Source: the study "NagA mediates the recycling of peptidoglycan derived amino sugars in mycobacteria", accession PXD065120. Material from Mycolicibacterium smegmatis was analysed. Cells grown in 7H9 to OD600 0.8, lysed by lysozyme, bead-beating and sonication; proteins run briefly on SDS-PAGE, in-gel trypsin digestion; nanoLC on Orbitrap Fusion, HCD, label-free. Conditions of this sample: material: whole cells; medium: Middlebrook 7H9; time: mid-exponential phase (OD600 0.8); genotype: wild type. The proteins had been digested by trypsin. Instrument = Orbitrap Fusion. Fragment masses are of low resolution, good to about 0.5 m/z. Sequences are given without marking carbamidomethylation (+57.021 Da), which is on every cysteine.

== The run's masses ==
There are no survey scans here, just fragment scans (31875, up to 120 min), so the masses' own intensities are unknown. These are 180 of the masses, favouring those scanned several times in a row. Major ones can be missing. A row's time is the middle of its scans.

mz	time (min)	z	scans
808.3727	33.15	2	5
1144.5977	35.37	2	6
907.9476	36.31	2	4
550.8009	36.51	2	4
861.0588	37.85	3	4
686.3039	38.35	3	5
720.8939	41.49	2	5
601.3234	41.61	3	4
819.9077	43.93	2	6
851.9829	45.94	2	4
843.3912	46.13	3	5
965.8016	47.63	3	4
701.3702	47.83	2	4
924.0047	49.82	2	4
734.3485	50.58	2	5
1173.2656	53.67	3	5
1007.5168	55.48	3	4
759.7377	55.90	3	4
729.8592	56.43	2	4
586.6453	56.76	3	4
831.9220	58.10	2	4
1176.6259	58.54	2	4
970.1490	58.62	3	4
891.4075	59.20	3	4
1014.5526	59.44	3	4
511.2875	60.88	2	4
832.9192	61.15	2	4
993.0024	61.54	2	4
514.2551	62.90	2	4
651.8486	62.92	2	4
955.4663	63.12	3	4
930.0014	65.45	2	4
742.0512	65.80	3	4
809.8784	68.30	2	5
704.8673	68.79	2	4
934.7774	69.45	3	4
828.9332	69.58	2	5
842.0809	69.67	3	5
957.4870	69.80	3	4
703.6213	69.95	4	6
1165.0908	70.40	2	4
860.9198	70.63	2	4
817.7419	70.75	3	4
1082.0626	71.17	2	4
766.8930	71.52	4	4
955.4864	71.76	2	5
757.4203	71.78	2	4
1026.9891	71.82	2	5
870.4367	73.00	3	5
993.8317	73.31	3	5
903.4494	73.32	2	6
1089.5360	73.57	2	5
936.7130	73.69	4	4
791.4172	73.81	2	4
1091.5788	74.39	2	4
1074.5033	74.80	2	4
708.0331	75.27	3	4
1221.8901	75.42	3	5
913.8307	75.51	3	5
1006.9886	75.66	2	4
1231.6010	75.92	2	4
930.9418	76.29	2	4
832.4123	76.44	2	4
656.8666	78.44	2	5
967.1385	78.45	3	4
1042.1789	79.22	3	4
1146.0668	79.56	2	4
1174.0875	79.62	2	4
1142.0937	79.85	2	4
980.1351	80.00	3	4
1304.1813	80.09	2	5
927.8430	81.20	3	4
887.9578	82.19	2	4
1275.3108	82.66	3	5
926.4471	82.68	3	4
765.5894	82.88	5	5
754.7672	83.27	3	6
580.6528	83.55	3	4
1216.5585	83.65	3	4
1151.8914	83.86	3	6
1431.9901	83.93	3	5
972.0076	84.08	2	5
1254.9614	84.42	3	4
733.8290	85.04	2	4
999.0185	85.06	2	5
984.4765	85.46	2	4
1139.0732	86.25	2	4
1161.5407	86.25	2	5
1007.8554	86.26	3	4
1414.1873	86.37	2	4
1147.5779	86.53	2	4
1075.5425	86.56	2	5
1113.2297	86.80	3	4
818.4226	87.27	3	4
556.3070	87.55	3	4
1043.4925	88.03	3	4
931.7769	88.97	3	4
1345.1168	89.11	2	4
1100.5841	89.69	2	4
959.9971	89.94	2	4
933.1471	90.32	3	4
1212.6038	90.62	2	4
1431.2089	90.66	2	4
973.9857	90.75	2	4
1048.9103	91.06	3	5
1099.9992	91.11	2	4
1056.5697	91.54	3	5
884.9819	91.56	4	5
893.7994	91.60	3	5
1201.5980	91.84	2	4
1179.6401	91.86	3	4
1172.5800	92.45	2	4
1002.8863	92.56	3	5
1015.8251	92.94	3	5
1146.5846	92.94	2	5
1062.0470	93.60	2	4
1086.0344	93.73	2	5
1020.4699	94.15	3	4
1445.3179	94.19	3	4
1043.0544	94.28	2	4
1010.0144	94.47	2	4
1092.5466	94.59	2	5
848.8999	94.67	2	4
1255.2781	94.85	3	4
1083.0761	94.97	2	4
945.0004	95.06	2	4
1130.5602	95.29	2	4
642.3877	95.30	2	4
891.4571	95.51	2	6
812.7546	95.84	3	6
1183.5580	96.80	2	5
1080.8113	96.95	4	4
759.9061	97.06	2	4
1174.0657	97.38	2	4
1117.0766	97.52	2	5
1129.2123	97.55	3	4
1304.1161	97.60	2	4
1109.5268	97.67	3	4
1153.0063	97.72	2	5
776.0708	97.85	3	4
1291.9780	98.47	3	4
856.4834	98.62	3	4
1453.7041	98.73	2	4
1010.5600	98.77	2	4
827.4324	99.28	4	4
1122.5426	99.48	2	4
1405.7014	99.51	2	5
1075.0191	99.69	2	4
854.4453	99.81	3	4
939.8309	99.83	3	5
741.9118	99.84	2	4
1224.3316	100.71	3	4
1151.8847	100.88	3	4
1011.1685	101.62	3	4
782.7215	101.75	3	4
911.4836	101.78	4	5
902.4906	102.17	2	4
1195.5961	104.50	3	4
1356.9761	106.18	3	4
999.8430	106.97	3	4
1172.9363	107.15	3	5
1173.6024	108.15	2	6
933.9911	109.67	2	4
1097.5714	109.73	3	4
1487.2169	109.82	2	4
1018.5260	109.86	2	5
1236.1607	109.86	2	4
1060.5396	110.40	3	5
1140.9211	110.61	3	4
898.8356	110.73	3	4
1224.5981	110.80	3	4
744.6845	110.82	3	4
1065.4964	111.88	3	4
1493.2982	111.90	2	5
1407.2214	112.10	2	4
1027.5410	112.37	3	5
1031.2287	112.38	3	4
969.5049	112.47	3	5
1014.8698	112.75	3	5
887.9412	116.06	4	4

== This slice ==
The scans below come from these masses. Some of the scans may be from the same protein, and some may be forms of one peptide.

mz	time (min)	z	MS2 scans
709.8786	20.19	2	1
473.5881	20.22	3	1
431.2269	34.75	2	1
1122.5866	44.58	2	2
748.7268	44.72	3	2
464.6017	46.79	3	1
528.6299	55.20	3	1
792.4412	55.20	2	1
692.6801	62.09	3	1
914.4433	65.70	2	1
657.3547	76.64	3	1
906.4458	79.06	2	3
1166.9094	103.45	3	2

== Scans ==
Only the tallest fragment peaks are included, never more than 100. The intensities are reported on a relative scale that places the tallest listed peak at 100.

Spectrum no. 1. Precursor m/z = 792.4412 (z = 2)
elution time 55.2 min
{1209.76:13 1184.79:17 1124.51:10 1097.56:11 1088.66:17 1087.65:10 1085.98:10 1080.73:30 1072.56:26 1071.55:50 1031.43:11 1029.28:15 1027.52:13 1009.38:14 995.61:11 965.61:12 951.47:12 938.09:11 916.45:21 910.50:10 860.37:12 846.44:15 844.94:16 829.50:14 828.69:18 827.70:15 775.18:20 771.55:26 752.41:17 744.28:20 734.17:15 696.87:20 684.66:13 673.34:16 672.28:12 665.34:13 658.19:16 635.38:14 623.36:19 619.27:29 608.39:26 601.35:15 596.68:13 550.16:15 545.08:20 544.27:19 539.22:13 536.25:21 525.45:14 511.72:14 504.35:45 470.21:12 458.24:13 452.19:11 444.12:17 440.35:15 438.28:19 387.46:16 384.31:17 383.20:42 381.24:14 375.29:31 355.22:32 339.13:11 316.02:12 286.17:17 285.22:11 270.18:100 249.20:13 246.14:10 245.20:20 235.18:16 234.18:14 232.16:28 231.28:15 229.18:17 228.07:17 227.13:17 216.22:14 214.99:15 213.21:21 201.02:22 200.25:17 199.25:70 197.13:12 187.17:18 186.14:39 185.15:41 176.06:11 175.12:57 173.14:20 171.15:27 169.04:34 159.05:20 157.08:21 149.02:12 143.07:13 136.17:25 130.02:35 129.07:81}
Labelled peaks: {"175.12": "y1 +R", "375.29": "y3 +LS", "504.35": "y4 +E", "619.27": "y5 +D", "734.17": "y6 +D", "1088.66": "y9 +PTR", "157.08": "b2 +GV", "270.18": "b3 +I", "383.20": "b4 +L", "965.61": "b9", "1080.73": "b10 +D", "1209.76": "b11 +E", "129.07": "a2", "355.22": "a4", "601.35": "y10^2 or y5-18"}
Matches:
- GVILIPTRDDELSR (99%)
From: Methylenetetrahydrofolate reductase (MSMEI_6470, I7GG10)

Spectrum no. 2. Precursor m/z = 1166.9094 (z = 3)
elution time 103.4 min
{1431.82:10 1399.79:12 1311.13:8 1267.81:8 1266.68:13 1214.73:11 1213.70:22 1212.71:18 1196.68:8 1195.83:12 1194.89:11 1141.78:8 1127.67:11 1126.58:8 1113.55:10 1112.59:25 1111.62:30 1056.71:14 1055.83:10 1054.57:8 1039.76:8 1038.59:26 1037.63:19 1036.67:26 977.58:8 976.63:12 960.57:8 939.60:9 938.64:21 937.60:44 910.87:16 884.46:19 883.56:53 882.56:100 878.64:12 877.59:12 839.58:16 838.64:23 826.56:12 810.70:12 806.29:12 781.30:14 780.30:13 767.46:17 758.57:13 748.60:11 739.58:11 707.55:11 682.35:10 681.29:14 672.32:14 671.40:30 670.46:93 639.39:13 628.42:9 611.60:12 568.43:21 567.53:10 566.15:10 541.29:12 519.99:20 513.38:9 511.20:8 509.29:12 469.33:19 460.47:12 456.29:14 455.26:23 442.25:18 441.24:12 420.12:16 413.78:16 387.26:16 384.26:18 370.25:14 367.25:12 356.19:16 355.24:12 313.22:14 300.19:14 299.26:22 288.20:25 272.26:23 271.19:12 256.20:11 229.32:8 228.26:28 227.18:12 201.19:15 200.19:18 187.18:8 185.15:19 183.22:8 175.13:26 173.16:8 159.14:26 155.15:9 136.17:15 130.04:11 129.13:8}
Labelled peaks: {"175.13": "y1 +R", "288.20": "y2 +L", "387.26": "y3 +V", "670.46": "y6 +GPE", "882.56": "y8 +PD", "1054.57": "y10 +GD", "1111.62": "y11 +G", "1212.71": "y12 +T", "256.20": "b2 +RV", "384.26": "b3 +Q", "455.26": "b4 +A", "568.43": "b5 +L", "639.39": "b6 +A", "767.46": "b7 +Q", "937.60": "b9 +AV", "469.33": "b9^2", "1036.67": "b10 +V", "1266.68": "b12 +DD", "1194.89": "b22^2", "271.19": "y2-17", "370.25": "y3-17", "367.25": "b3-17", "129.13": "a1", "228.26": "a2 or b4^2", "136.17": "immonium Y", "159.14": "immonium W", "671.40": "y6 M+1", "883.56": "y8 M+1", "938.64": "b9 M+1", "1037.63": "b10 M+1", "1112.59": "y11 M+1", "1267.81": "b12 M+1"}
Matches:
- RVQALAQAVVDDYDGDVTAIWTGGDPDGPEVLR (99%)
From: Base excision DNA repair protein, HhH-GPD family protein (MSMEG_5156, A0R2L4)

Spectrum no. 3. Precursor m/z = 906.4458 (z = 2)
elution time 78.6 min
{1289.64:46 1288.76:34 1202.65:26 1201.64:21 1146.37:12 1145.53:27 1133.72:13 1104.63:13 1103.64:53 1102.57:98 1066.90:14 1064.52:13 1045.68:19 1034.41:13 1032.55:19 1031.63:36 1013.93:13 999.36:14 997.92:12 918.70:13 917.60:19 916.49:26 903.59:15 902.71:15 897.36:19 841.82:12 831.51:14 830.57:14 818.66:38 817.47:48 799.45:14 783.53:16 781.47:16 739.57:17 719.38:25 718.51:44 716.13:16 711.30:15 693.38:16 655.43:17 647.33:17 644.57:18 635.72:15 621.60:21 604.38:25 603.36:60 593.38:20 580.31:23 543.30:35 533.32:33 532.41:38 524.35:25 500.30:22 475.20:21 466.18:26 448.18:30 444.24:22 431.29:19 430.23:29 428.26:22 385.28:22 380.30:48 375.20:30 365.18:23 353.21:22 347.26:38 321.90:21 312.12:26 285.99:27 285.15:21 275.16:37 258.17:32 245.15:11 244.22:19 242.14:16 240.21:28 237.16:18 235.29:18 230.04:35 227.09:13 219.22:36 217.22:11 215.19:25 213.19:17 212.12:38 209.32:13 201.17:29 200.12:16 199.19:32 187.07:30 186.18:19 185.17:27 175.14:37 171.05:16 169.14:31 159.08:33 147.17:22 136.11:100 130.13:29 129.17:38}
Labelled peaks: {"147.17": "y1 +K", "275.16": "y2 +Q", "475.20": "y4 +SL", "532.41": "y5 +G", "603.36": "y6 +A", "718.51": "y7 +D", "817.47": "y8 +V", "916.49": "y9 +V", "1031.63": "y10 +D", "1102.57": "y11 +A", "1201.64": "y12 +V", "1288.76": "y13 +S", "129.17": "b2 +AG", "230.04": "b3 +T", "524.35": "b5 +YM", "781.47": "b8 +SVA", "799.45": "y8-18", "212.12": "b3-18", "375.20": "b4-18", "593.38": "b6-18", "365.18": "a4", "897.36": "prec-18^2", "136.11": "immonium Y", "604.38": "y6 M+1", "719.38": "y7 M+1", "917.60": "y9 M+1", "1032.55": "y10 M+1", "1103.64": "y11 M+1"}
Matches:
- AGTYMSVADVVDAGSLQK (99%)
From: Base excision DNA repair protein, HhH-GPD family protein (MSMEG_5156, A0R2L4)

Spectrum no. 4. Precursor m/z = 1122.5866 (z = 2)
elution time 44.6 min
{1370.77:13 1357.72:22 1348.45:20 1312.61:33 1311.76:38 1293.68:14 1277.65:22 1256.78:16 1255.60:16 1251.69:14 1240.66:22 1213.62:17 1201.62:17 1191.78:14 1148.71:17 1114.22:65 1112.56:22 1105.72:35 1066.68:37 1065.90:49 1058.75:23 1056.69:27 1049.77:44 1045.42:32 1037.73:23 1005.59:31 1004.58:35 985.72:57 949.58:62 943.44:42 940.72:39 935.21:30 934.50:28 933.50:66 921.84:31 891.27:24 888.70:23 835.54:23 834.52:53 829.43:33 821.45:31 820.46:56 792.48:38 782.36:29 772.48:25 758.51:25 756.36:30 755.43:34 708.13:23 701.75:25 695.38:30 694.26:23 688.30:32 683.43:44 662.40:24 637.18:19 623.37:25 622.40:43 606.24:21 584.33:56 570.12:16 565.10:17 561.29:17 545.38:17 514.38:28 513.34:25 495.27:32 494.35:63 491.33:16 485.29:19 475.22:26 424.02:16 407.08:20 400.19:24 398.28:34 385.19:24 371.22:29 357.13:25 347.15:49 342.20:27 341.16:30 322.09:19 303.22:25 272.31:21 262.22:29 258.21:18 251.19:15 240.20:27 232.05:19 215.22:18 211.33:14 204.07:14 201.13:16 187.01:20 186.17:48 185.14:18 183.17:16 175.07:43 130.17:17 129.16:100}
Labelled peaks: {"347.15": "y3 +AEK", "494.35": "y4 +F", "622.40": "y5 +K", "834.52": "y7 +PD", "1240.66": "y10 +EYN", "1311.76": "y11 +A", "1037.73": "y18^2", "398.28": "b4", "513.34": "b5 +D", "584.33": "b6 +A", "683.43": "b7 +V", "820.46": "b8 +H", "933.50": "b9 +I", "1004.58": "b10 +A", "949.58": "b17^2", "1049.77": "b19^2 +AE", "129.16": "y1-18", "485.29": "a5", "792.48": "a8", "821.45": "b8 M+1", "835.54": "y7 M+1", "934.50": "b9 M+1", "1312.61": "y11 M+1"}
Matches:
- IGKVDAVHIAEYNPDKFAEK (98%)
From: Base excision DNA repair protein, HhH-GPD family protein (MSMEG_5156, A0R2L4)

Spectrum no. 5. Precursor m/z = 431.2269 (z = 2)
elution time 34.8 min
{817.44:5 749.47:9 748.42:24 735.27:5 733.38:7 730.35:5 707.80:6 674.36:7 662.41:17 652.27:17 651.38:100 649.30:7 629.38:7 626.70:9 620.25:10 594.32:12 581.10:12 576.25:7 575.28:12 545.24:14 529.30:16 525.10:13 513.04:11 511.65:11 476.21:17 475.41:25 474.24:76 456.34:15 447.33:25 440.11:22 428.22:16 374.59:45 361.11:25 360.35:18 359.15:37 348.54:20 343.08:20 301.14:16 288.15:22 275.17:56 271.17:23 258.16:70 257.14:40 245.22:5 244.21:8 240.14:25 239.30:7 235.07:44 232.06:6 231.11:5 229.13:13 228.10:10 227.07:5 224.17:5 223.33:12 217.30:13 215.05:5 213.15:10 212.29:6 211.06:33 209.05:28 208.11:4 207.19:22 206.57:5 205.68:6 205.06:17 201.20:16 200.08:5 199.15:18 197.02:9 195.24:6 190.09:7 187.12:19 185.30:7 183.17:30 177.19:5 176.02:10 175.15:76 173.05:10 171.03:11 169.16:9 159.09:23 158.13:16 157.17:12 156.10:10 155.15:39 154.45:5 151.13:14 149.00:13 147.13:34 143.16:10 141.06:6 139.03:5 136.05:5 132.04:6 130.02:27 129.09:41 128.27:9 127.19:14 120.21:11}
Labelled peaks: {"147.13": "y1 +K", "275.17": "y2 +Q", "447.33": "y4 +GD", "594.32": "y5 +F", "651.38": "y6 +G", "748.42": "y7 +P", "374.59": "y7^2", "211.06": "b2 +LP", "129.09": "y1-18", "257.14": "y2-18", "258.16": "y2-17", "730.35": "y7-18", "183.17": "a2", "240.14": "a3", "120.21": "immonium F", "652.27": "y6 M+1", "749.47": "y7 M+1"}
Matches:
- LPGFGDQK (99%)
From: Base excision DNA repair protein, HhH-GPD family protein (MSMEG_5156, A0R2L4)

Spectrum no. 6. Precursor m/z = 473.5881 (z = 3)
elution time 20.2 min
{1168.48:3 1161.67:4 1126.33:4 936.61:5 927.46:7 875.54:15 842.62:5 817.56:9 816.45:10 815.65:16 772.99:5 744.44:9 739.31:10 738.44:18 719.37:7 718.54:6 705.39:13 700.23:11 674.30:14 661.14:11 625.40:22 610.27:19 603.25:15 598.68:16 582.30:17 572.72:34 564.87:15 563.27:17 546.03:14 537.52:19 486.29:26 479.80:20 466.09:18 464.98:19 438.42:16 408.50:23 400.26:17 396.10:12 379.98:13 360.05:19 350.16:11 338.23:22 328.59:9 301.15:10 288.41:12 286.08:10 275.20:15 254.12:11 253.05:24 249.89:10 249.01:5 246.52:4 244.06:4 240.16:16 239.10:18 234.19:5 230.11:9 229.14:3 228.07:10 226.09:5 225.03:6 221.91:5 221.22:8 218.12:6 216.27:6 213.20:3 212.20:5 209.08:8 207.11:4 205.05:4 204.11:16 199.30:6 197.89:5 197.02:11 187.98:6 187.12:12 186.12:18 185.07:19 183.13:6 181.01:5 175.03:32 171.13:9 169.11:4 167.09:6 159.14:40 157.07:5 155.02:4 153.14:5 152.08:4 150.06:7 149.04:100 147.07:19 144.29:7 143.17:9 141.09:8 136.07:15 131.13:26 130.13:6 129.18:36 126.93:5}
Labelled peaks: {"147.07": "y1 +K", "204.11": "y2 +G", "275.20": "y3 +A", "625.40": "y6 +VNH", "738.44": "y7 +I", "875.54": "y8 +H", "546.03": "y10^2 +NT", "1161.67": "y11 +A", "674.30": "y13^2 +SV", "159.14": "b2 +AS", "572.72": "b11^2", "129.18": "y1-18", "141.09": "b2-18", "131.13": "a2", "230.11": "a3", "438.42": "y8^2 or b9-18^2", "739.31": "y7 M+1"}
Matches:
- ASVANTHIVNHAGK (95%)
From: Dioxygenase (MSMEI_6064, I7FMG4)

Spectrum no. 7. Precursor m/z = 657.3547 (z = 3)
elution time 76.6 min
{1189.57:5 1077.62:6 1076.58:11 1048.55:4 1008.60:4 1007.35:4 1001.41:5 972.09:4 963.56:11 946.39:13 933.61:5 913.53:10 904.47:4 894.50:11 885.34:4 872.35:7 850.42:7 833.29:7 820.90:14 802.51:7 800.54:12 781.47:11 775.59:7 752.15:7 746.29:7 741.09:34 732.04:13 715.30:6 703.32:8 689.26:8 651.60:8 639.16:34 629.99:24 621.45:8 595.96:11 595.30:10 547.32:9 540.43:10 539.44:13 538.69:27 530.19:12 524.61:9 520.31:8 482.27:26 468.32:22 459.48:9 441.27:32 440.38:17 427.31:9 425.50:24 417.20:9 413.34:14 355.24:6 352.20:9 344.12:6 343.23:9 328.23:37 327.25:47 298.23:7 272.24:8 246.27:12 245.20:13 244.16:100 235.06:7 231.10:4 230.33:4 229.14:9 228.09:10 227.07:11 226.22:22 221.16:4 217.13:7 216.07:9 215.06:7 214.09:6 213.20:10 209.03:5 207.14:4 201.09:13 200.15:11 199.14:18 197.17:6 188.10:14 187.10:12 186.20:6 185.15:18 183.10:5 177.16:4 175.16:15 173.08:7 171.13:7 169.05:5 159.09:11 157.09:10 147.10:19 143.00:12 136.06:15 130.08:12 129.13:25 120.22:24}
Labelled peaks: {"147.10": "y1 +K", "244.16": "y2 +P", "343.23": "y3 +V", "547.32": "y5 +GF", "781.47": "y7 +SF", "894.50": "y8 +L", "752.15": "y13^2", "820.90": "y14^2 +H", "216.07": "b2 +NT", "468.32": "b4 +DH", "850.42": "b7 +RPE", "963.56": "b8 +I", "482.27": "b8^2", "1076.58": "b9 +L", "538.69": "b9^2", "1189.57": "b10 +L", "595.30": "b10^2", "639.16": "b11^2 +S", "741.09": "b13^2 +FG", "129.13": "y1-18", "199.14": "b2-17", "833.29": "b7-17", "629.99": "b11-18^2", "732.04": "b13-18^2", "188.10": "a2", "651.60": "prec-18^3", "120.22": "immonium F", "1077.62": "b9 M+1"}
Matches:
- NTDHRPEILLSFGFVPK (99%)
From: Methylenetetrahydrofolate reductase (MSMEI_6470, I7GG10)

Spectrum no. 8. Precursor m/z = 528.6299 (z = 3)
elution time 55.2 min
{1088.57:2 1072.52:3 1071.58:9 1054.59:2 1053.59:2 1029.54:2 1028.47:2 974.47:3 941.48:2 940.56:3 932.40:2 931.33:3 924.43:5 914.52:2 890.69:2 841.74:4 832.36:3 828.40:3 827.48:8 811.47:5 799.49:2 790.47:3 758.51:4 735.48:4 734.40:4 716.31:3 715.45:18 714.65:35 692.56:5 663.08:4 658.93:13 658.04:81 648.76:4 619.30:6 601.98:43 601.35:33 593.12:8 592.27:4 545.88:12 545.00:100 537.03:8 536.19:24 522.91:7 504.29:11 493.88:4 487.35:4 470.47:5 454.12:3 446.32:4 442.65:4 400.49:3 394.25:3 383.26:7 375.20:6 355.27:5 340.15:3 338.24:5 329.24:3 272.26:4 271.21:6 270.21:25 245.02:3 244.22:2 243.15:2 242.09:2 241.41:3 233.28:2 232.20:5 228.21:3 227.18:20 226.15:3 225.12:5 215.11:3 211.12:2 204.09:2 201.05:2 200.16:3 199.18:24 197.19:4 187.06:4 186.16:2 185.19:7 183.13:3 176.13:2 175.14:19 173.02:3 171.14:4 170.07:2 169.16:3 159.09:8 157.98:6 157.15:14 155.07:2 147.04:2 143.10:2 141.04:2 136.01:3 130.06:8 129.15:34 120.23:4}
Same neutral mass as scan 1, at another charge and at about the same time. The peaks in common include scan 1's b3, b4, y1, y3, y4, y5, y6 and y9.
Labelled peaks: {"175.14": "y1 +R", "375.20": "y3 +LS", "504.29": "y4 +E", "619.30": "y5 +D", "734.40": "y6 +D", "1088.57": "y9 +PTR", "545.00": "y9^2", "601.35": "y10^2 +I", "658.04": "y11^2 +L", "714.65": "y12^2 +I", "157.15": "b2 +GV", "270.21": "b3 +I", "383.26": "b4 +L", "1071.58": "y9-17", "129.15": "a2", "536.19": "y9-17^2 or y9-18^2", "1072.52": "y9-17 M+1"}
Matches:
- GVILIPTRDDELSR (99%)
From: Methylenetetrahydrofolate reductase (MSMEI_6470, I7GG10)

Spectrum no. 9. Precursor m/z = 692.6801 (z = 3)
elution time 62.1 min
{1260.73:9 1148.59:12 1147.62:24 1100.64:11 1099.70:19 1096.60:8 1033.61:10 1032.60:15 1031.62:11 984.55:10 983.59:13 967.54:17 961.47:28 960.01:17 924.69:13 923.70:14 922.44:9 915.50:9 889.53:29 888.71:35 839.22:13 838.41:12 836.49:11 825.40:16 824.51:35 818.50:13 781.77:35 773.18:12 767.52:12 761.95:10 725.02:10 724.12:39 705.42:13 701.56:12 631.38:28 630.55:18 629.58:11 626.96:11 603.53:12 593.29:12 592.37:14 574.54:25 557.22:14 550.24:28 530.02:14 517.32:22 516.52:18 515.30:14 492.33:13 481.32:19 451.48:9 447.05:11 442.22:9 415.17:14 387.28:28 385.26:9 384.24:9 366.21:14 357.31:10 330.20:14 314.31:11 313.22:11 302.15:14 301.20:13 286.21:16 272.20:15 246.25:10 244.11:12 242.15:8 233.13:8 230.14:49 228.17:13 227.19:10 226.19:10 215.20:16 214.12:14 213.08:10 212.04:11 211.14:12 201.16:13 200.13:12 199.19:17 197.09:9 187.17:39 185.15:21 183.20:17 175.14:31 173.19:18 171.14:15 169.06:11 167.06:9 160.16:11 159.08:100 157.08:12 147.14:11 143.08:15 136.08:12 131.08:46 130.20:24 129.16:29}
Labelled peaks: {"175.14": "y1 +R", "387.28": "y3 +LV", "767.52": "y6 +HQD", "824.51": "y7 +G", "961.47": "y8 +H", "1032.60": "y9 +A", "1147.62": "y10 +D", "574.54": "y10^2", "1260.73": "y11 +L", "781.77": "y13^2 +DW", "838.41": "y14^2 +L", "888.71": "y15^2 +T", "230.14": "b3 +SAA", "301.20": "b4 +A", "515.30": "b6 +TL", "626.96": "b12^2", "131.08": "a2", "384.24": "b5-18 or y6^2", "724.12": "y12^2 or b14^2", "825.40": "y7 M+1", "1033.61": "y9 M+1", "1148.59": "y10 M+1"}
Matches:
- SAAATLDWLDAHGHQDLVR (99%)
From: ATPases involved in chromosome partitioning (MSMEI_0949, I7G4I1)

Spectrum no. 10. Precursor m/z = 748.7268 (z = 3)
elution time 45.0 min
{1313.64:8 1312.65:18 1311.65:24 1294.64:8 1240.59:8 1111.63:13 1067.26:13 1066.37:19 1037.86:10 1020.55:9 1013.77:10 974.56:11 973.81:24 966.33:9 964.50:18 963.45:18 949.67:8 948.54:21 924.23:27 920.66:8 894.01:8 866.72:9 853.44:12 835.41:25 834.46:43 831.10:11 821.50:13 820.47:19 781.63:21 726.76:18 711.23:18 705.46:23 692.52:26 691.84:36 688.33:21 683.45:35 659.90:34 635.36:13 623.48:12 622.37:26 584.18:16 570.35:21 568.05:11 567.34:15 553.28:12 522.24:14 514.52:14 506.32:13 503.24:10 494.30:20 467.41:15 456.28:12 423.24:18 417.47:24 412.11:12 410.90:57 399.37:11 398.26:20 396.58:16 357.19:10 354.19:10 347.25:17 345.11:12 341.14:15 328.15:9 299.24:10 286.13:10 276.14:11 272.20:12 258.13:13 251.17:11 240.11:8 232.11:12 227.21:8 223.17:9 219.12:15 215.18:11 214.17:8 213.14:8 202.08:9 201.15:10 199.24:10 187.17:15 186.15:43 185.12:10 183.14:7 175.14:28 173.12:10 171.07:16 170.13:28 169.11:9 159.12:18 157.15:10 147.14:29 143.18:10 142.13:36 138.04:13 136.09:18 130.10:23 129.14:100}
Same neutral mass as scan 4, in a different charge state and at about the same time. Shared peaks include scan 4's b8, y3, y4, y5, y7, y10, y11 and y18^2.
Labelled peaks: {"147.14": "y1 +K", "276.14": "y2 +E", "347.25": "y3 +A", "494.30": "y4 +F", "622.37": "y5 +K", "834.46": "y7 +PD", "948.54": "y8 +N", "1111.63": "y9 +Y", "1240.59": "y10 +E", "1311.65": "y11 +A", "781.63": "y13^2 +HI", "831.10": "y14^2 +V", "866.72": "y15^2 +A", "924.23": "y16^2 +D", "973.81": "y17^2 +V", "1037.86": "y18^2 +K", "299.24": "b3 +IGK", "398.26": "b4 +V", "683.45": "b7 +DAV", "820.47": "b8 +H", "410.90": "b8^2", "467.41": "b9^2 +I", "129.14": "y1-18", "258.13": "y2-18", "1294.64": "y11-17", "567.34": "b11^2 or b6-17", "136.09": "immonium Y", "623.48": "y5 M+1", "821.50": "b8 M+1", "835.41": "y7 M+1", "1312.65": "y11 M+1"}
Matches:
- IGKVDAVHIAEYNPDKFAEK (99%)
From: Base excision DNA repair protein, HhH-GPD family protein (MSMEG_5156, A0R2L4)

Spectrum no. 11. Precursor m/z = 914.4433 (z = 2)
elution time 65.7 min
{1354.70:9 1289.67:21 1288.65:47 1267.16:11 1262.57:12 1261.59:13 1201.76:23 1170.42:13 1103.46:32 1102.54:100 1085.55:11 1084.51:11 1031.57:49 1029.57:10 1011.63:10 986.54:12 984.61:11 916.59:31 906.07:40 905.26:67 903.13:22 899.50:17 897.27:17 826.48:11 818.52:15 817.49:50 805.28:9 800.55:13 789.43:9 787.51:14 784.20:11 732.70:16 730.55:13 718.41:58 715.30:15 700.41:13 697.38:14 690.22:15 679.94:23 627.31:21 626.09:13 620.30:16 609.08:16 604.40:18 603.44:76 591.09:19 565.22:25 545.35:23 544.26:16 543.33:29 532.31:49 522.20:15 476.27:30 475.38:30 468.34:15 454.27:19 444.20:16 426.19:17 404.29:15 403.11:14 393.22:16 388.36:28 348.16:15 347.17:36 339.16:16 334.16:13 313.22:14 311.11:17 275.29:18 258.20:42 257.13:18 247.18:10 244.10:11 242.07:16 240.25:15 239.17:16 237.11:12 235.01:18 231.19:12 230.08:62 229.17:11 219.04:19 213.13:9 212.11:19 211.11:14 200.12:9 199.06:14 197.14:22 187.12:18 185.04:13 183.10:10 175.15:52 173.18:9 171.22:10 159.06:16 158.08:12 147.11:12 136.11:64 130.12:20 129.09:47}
Compared with scan 3, the neutral mass is about 16.00 Da heavier. Shared peaks include that scan's y6, y7, y8, y9, y10, y11, y12 and y13.
Labelled peaks: {"147.11": "y1 +K", "275.29": "y2 +Q", "388.36": "y3 +L", "475.38": "y4 +S", "532.31": "y5 +G", "603.44": "y6 +A", "718.41": "y7 +D", "817.49": "y8 +V", "916.59": "y9 +V", "1031.57": "y10 +D", "1102.54": "y11 +A", "1201.76": "y12 +V", "1288.65": "y13 +S", "129.09": "b2 +AG", "230.08": "b3 +T", "393.22": "b4 +Y", "627.31": "b6 +M(ox)S", "1011.63": "b10", "257.13": "y2-18", "700.41": "y7-18", "899.50": "y9-17", "1085.55": "y11-17", "212.11": "b3-18", "522.20": "b5-18", "905.26": "prec-18^2", "136.11": "immonium Y", "604.40": "y6 M+1", "818.52": "y8 M+1", "1103.46": "y11 M+1", "1289.67": "y13 M+1"}
Matches:
- AGTYM(ox)SVADVVDAGSLQK (99%)
From: Base excision DNA repair protein, HhH-GPD family protein (MSMEG_5156, A0R2L4)

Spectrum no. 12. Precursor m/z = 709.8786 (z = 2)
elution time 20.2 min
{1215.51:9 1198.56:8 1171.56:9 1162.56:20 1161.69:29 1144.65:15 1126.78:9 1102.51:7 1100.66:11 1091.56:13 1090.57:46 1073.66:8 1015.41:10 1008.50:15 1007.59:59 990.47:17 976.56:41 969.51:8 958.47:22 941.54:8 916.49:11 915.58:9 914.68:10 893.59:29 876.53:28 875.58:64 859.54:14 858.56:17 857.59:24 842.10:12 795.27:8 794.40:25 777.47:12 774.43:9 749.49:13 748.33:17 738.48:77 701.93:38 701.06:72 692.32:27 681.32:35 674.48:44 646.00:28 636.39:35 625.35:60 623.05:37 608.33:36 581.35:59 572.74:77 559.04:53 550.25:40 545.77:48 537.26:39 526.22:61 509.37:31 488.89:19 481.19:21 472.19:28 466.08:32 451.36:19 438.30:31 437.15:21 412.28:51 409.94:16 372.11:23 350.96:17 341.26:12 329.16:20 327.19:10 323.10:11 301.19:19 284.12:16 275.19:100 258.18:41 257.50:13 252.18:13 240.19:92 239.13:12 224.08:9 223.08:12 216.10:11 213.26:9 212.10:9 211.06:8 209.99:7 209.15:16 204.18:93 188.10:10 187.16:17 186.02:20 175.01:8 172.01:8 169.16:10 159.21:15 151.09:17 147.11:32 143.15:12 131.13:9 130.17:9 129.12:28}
Same neutral mass as scan 6, in a different charge state and at about the same time. Shared peaks include that scan's y2, y3, y6, y7, y8, y10^2, y11 and y13^2.
Labelled peaks: {"147.11": "y1 +K", "204.18": "y2 +G", "275.19": "y3 +A", "412.28": "y4 +H", "526.22": "y5 +N", "625.35": "y6 +V", "738.48": "y7 +I", "875.58": "y8 +H", "438.30": "y8^2", "976.56": "y9 +T", "488.89": "y9^2", "1090.57": "y10 +N", "545.77": "y10^2", "1161.69": "y11 +A", "581.35": "y11^2", "674.48": "y13^2 +SV", "159.21": "b2 +AS", "258.18": "b3 +V", "329.16": "b4 +A", "681.32": "b7 +NTH", "794.40": "b8 +I", "893.59": "b9 +V", "1007.59": "b10 +N", "1144.65": "b11 +H", "129.12": "y1-18", "1073.66": "y10-17", "240.19": "b3-18", "777.47": "b8-17", "990.47": "b10-17", "1198.56": "b12-17", "301.19": "a4", "608.33": "b12^2 or y6-17", "701.06": "prec-18^2", "795.27": "b8 M+1", "1008.50": "b10 M+1", "1091.56": "y10 M+1", "1162.56": "y11 M+1"}
Matches:
- ASVANTHIVNHAGK (99%)
From: Dioxygenase (MSMEI_6064, I7FMG4)

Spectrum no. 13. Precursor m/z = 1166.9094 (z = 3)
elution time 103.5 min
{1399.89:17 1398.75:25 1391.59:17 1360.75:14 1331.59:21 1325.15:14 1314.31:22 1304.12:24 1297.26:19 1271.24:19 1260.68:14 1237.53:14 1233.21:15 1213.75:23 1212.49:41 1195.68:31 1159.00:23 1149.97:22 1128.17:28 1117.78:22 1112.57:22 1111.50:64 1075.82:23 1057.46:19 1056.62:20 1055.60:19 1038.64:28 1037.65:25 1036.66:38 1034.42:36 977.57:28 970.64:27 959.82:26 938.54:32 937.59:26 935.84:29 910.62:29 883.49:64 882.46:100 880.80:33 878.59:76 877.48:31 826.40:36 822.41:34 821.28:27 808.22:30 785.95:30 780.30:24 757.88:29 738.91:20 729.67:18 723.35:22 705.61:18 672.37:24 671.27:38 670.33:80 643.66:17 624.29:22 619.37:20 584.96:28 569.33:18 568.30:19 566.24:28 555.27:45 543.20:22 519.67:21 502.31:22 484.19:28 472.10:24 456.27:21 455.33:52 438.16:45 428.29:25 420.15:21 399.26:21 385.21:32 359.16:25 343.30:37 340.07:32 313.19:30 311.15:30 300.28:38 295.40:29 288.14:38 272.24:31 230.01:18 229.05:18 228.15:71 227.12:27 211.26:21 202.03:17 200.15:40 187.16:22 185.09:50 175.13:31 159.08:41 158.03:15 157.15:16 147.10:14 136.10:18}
Same precursor as scan 2 and at about the same time. Recurring here: scan 2's b9, b10, y1, y2, y6, y8, y11 and y12.
Labelled peaks: {"175.13": "y1 +R", "288.14": "y2 +L", "670.33": "y6", "882.46": "y8 +PD", "1111.50": "y11 +GGD", "1212.49": "y12 +T", "1398.75": "y13 +W", "1331.59": "y25^2", "455.33": "b4", "568.30": "b5 +L", "937.59": "b9", "1036.66": "b10 +V", "228.15": "a2", "136.10": "immonium Y", "159.08": "immonium W", "456.27": "b4 M+1", "671.27": "y6 M+1", "883.49": "y8 M+1", "1037.65": "b10 M+1", "1112.57": "y11 M+1", "1399.89": "y13 M+1"}
Matches:
- RVQALAQAVVDDYDGDVTAIWTGGDPDGPEVLR (90%)
From: Base excision DNA repair protein, HhH-GPD family protein (MSMEG_5156, A0R2L4)

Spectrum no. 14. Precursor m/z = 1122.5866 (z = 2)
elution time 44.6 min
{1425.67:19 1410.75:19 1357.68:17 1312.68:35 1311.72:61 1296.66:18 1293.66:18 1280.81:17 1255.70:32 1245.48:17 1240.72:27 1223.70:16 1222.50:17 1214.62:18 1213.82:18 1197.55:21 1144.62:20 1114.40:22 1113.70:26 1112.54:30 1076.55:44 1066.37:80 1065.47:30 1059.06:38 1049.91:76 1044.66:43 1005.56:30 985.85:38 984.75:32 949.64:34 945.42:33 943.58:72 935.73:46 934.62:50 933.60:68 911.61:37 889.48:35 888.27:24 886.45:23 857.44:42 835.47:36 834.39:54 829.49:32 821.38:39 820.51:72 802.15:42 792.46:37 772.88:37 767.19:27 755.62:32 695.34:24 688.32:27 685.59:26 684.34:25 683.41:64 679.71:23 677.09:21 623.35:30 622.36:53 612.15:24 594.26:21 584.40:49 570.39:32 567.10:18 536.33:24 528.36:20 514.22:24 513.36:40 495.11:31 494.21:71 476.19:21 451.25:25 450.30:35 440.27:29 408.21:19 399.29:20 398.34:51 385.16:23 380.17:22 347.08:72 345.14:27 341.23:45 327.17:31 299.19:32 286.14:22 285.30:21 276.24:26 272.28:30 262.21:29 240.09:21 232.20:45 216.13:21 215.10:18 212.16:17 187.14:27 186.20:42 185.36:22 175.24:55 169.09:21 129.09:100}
The same precursor as scan 4 and at about the same time. Recurring here: that scan's b8, b9, b17^2, y4, y5, y7, y10 and y11.
Labelled peaks: {"276.24": "y2 +EK", "494.21": "y4 +FA", "622.36": "y5 +K", "834.39": "y7 +PD", "1240.72": "y10 +EYN", "1311.72": "y11 +A", "1066.37": "y19^2", "299.19": "b3 +IGK", "398.34": "b4 +V", "513.36": "b5 +D", "584.40": "b6 +A", "683.41": "b7 +V", "820.51": "b8 +H", "933.60": "b9 +I", "1296.66": "b12 +AEY", "1410.75": "b13 +N", "949.64": "b17^2", "1293.66": "y11-18", "495.11": "y4 M+1", "684.34": "b7 M+1", "821.38": "b8 M+1", "835.47": "y7 M+1", "934.62": "b9 M+1", "1312.68": "y11 M+1"}
Matches:
- IGKVDAVHIAEYNPDKFAEK (99%)
From: Base excision DNA repair protein, HhH-GPD family protein (MSMEG_5156, A0R2L4)

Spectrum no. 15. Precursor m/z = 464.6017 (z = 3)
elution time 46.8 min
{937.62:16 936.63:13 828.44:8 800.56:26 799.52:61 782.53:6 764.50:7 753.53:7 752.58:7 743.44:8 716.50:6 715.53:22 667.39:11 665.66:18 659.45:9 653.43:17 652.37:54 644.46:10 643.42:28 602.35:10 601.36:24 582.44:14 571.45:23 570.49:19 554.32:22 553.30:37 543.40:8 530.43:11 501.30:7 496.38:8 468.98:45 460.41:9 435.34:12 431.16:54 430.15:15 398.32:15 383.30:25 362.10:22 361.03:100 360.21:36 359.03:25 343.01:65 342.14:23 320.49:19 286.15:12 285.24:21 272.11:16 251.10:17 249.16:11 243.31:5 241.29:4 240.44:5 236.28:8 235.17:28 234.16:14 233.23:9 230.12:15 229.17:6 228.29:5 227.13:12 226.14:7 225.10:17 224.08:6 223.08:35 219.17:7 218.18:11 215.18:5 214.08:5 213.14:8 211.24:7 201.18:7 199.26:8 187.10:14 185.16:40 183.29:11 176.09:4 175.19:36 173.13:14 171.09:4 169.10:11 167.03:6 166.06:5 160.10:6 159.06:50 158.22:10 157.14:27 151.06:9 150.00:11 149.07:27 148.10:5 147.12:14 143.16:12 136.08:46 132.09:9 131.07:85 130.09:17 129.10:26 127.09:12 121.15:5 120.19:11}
Labelled peaks: {"175.19": "y1 +R", "383.30": "y3 +AH", "553.30": "y5 +GI", "652.37": "y6 +V", "799.52": "y7 +F", "936.63": "y8 +H", "468.98": "y8^2", "159.06": "b2 +SA", "230.12": "b3 +A", "343.01": "b4 +L", "131.07": "a2", "120.19": "immonium F", "653.43": "y6 M+1", "800.56": "y7 M+1"}
Matches:
- SAALLHFVGIAHR (99%)
From: Branched-chain amino acid ABC transporter (LivG) (MSMEI_3167, I7FDP2)

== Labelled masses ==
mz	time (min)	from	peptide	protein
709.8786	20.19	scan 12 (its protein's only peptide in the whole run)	ASVANTHIVNHAGK	Dioxygenase (I7FMG4) (rests on one peptide)
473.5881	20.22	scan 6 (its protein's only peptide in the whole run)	ASVANTHIVNHAGK	Dioxygenase (I7FMG4) (rests on one peptide)
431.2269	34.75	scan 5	LPGFGDQK	Base excision DNA repair protein, HhH-GPD family protein (A0R2L4)
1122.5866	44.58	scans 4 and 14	IGKVDAVHIAEYNPDKFAEK	Base excision DNA repair protein, HhH-GPD family protein (A0R2L4)
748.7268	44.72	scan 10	IGKVDAVHIAEYNPDKFAEK	Base excision DNA repair protein, HhH-GPD family protein (A0R2L4)
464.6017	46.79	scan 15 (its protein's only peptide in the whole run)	SAALLHFVGIAHR	Branched-chain amino acid ABC transporter (LivG) (I7FDP2) (rests on one peptide)
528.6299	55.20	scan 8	GVILIPTRDDELSR	Methylenetetrahydrofolate reductase (I7GG10)
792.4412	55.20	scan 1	GVILIPTRDDELSR	Methylenetetrahydrofolate reductase (I7GG10)
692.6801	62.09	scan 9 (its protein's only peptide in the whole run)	SAAATLDWLDAHGHQDLVR	ATPases involved in chromosome partitioning (I7G4I1) (rests on one peptide)
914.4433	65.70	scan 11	AGTYM(ox)SVADVVDAGSLQK	Base excision DNA repair protein, HhH-GPD family protein (A0R2L4)
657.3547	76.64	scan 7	NTDHRPEILLSFGFVPK	Methylenetetrahydrofolate reductase (I7GG10)
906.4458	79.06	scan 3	AGTYMSVADVVDAGSLQK	Base excision DNA repair protein, HhH-GPD family protein (A0R2L4)
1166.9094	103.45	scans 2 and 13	RVQALAQAVVDDYDGDVTAIWTGGDPDGPEVLR	Base excision DNA repair protein, HhH-GPD family protein (A0R2L4)

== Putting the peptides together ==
- Scans 1, 7 and 8: 2 peptides of Methylenetetrahydrofolate reductase (MSMEI_6470, I7GG10). These scans cover residues 146-159 and 191-207 of its 296 residues.
- Scans 2, 3, 4, 5, 10, 11, 13 and 14: 4 peptides of Base excision DNA repair protein, HhH-GPD family protein (MSMEG_5156, A0R2L4). These scans cover residues 49-68, 85-117, 122-129 and 158-175 of its 193 residues.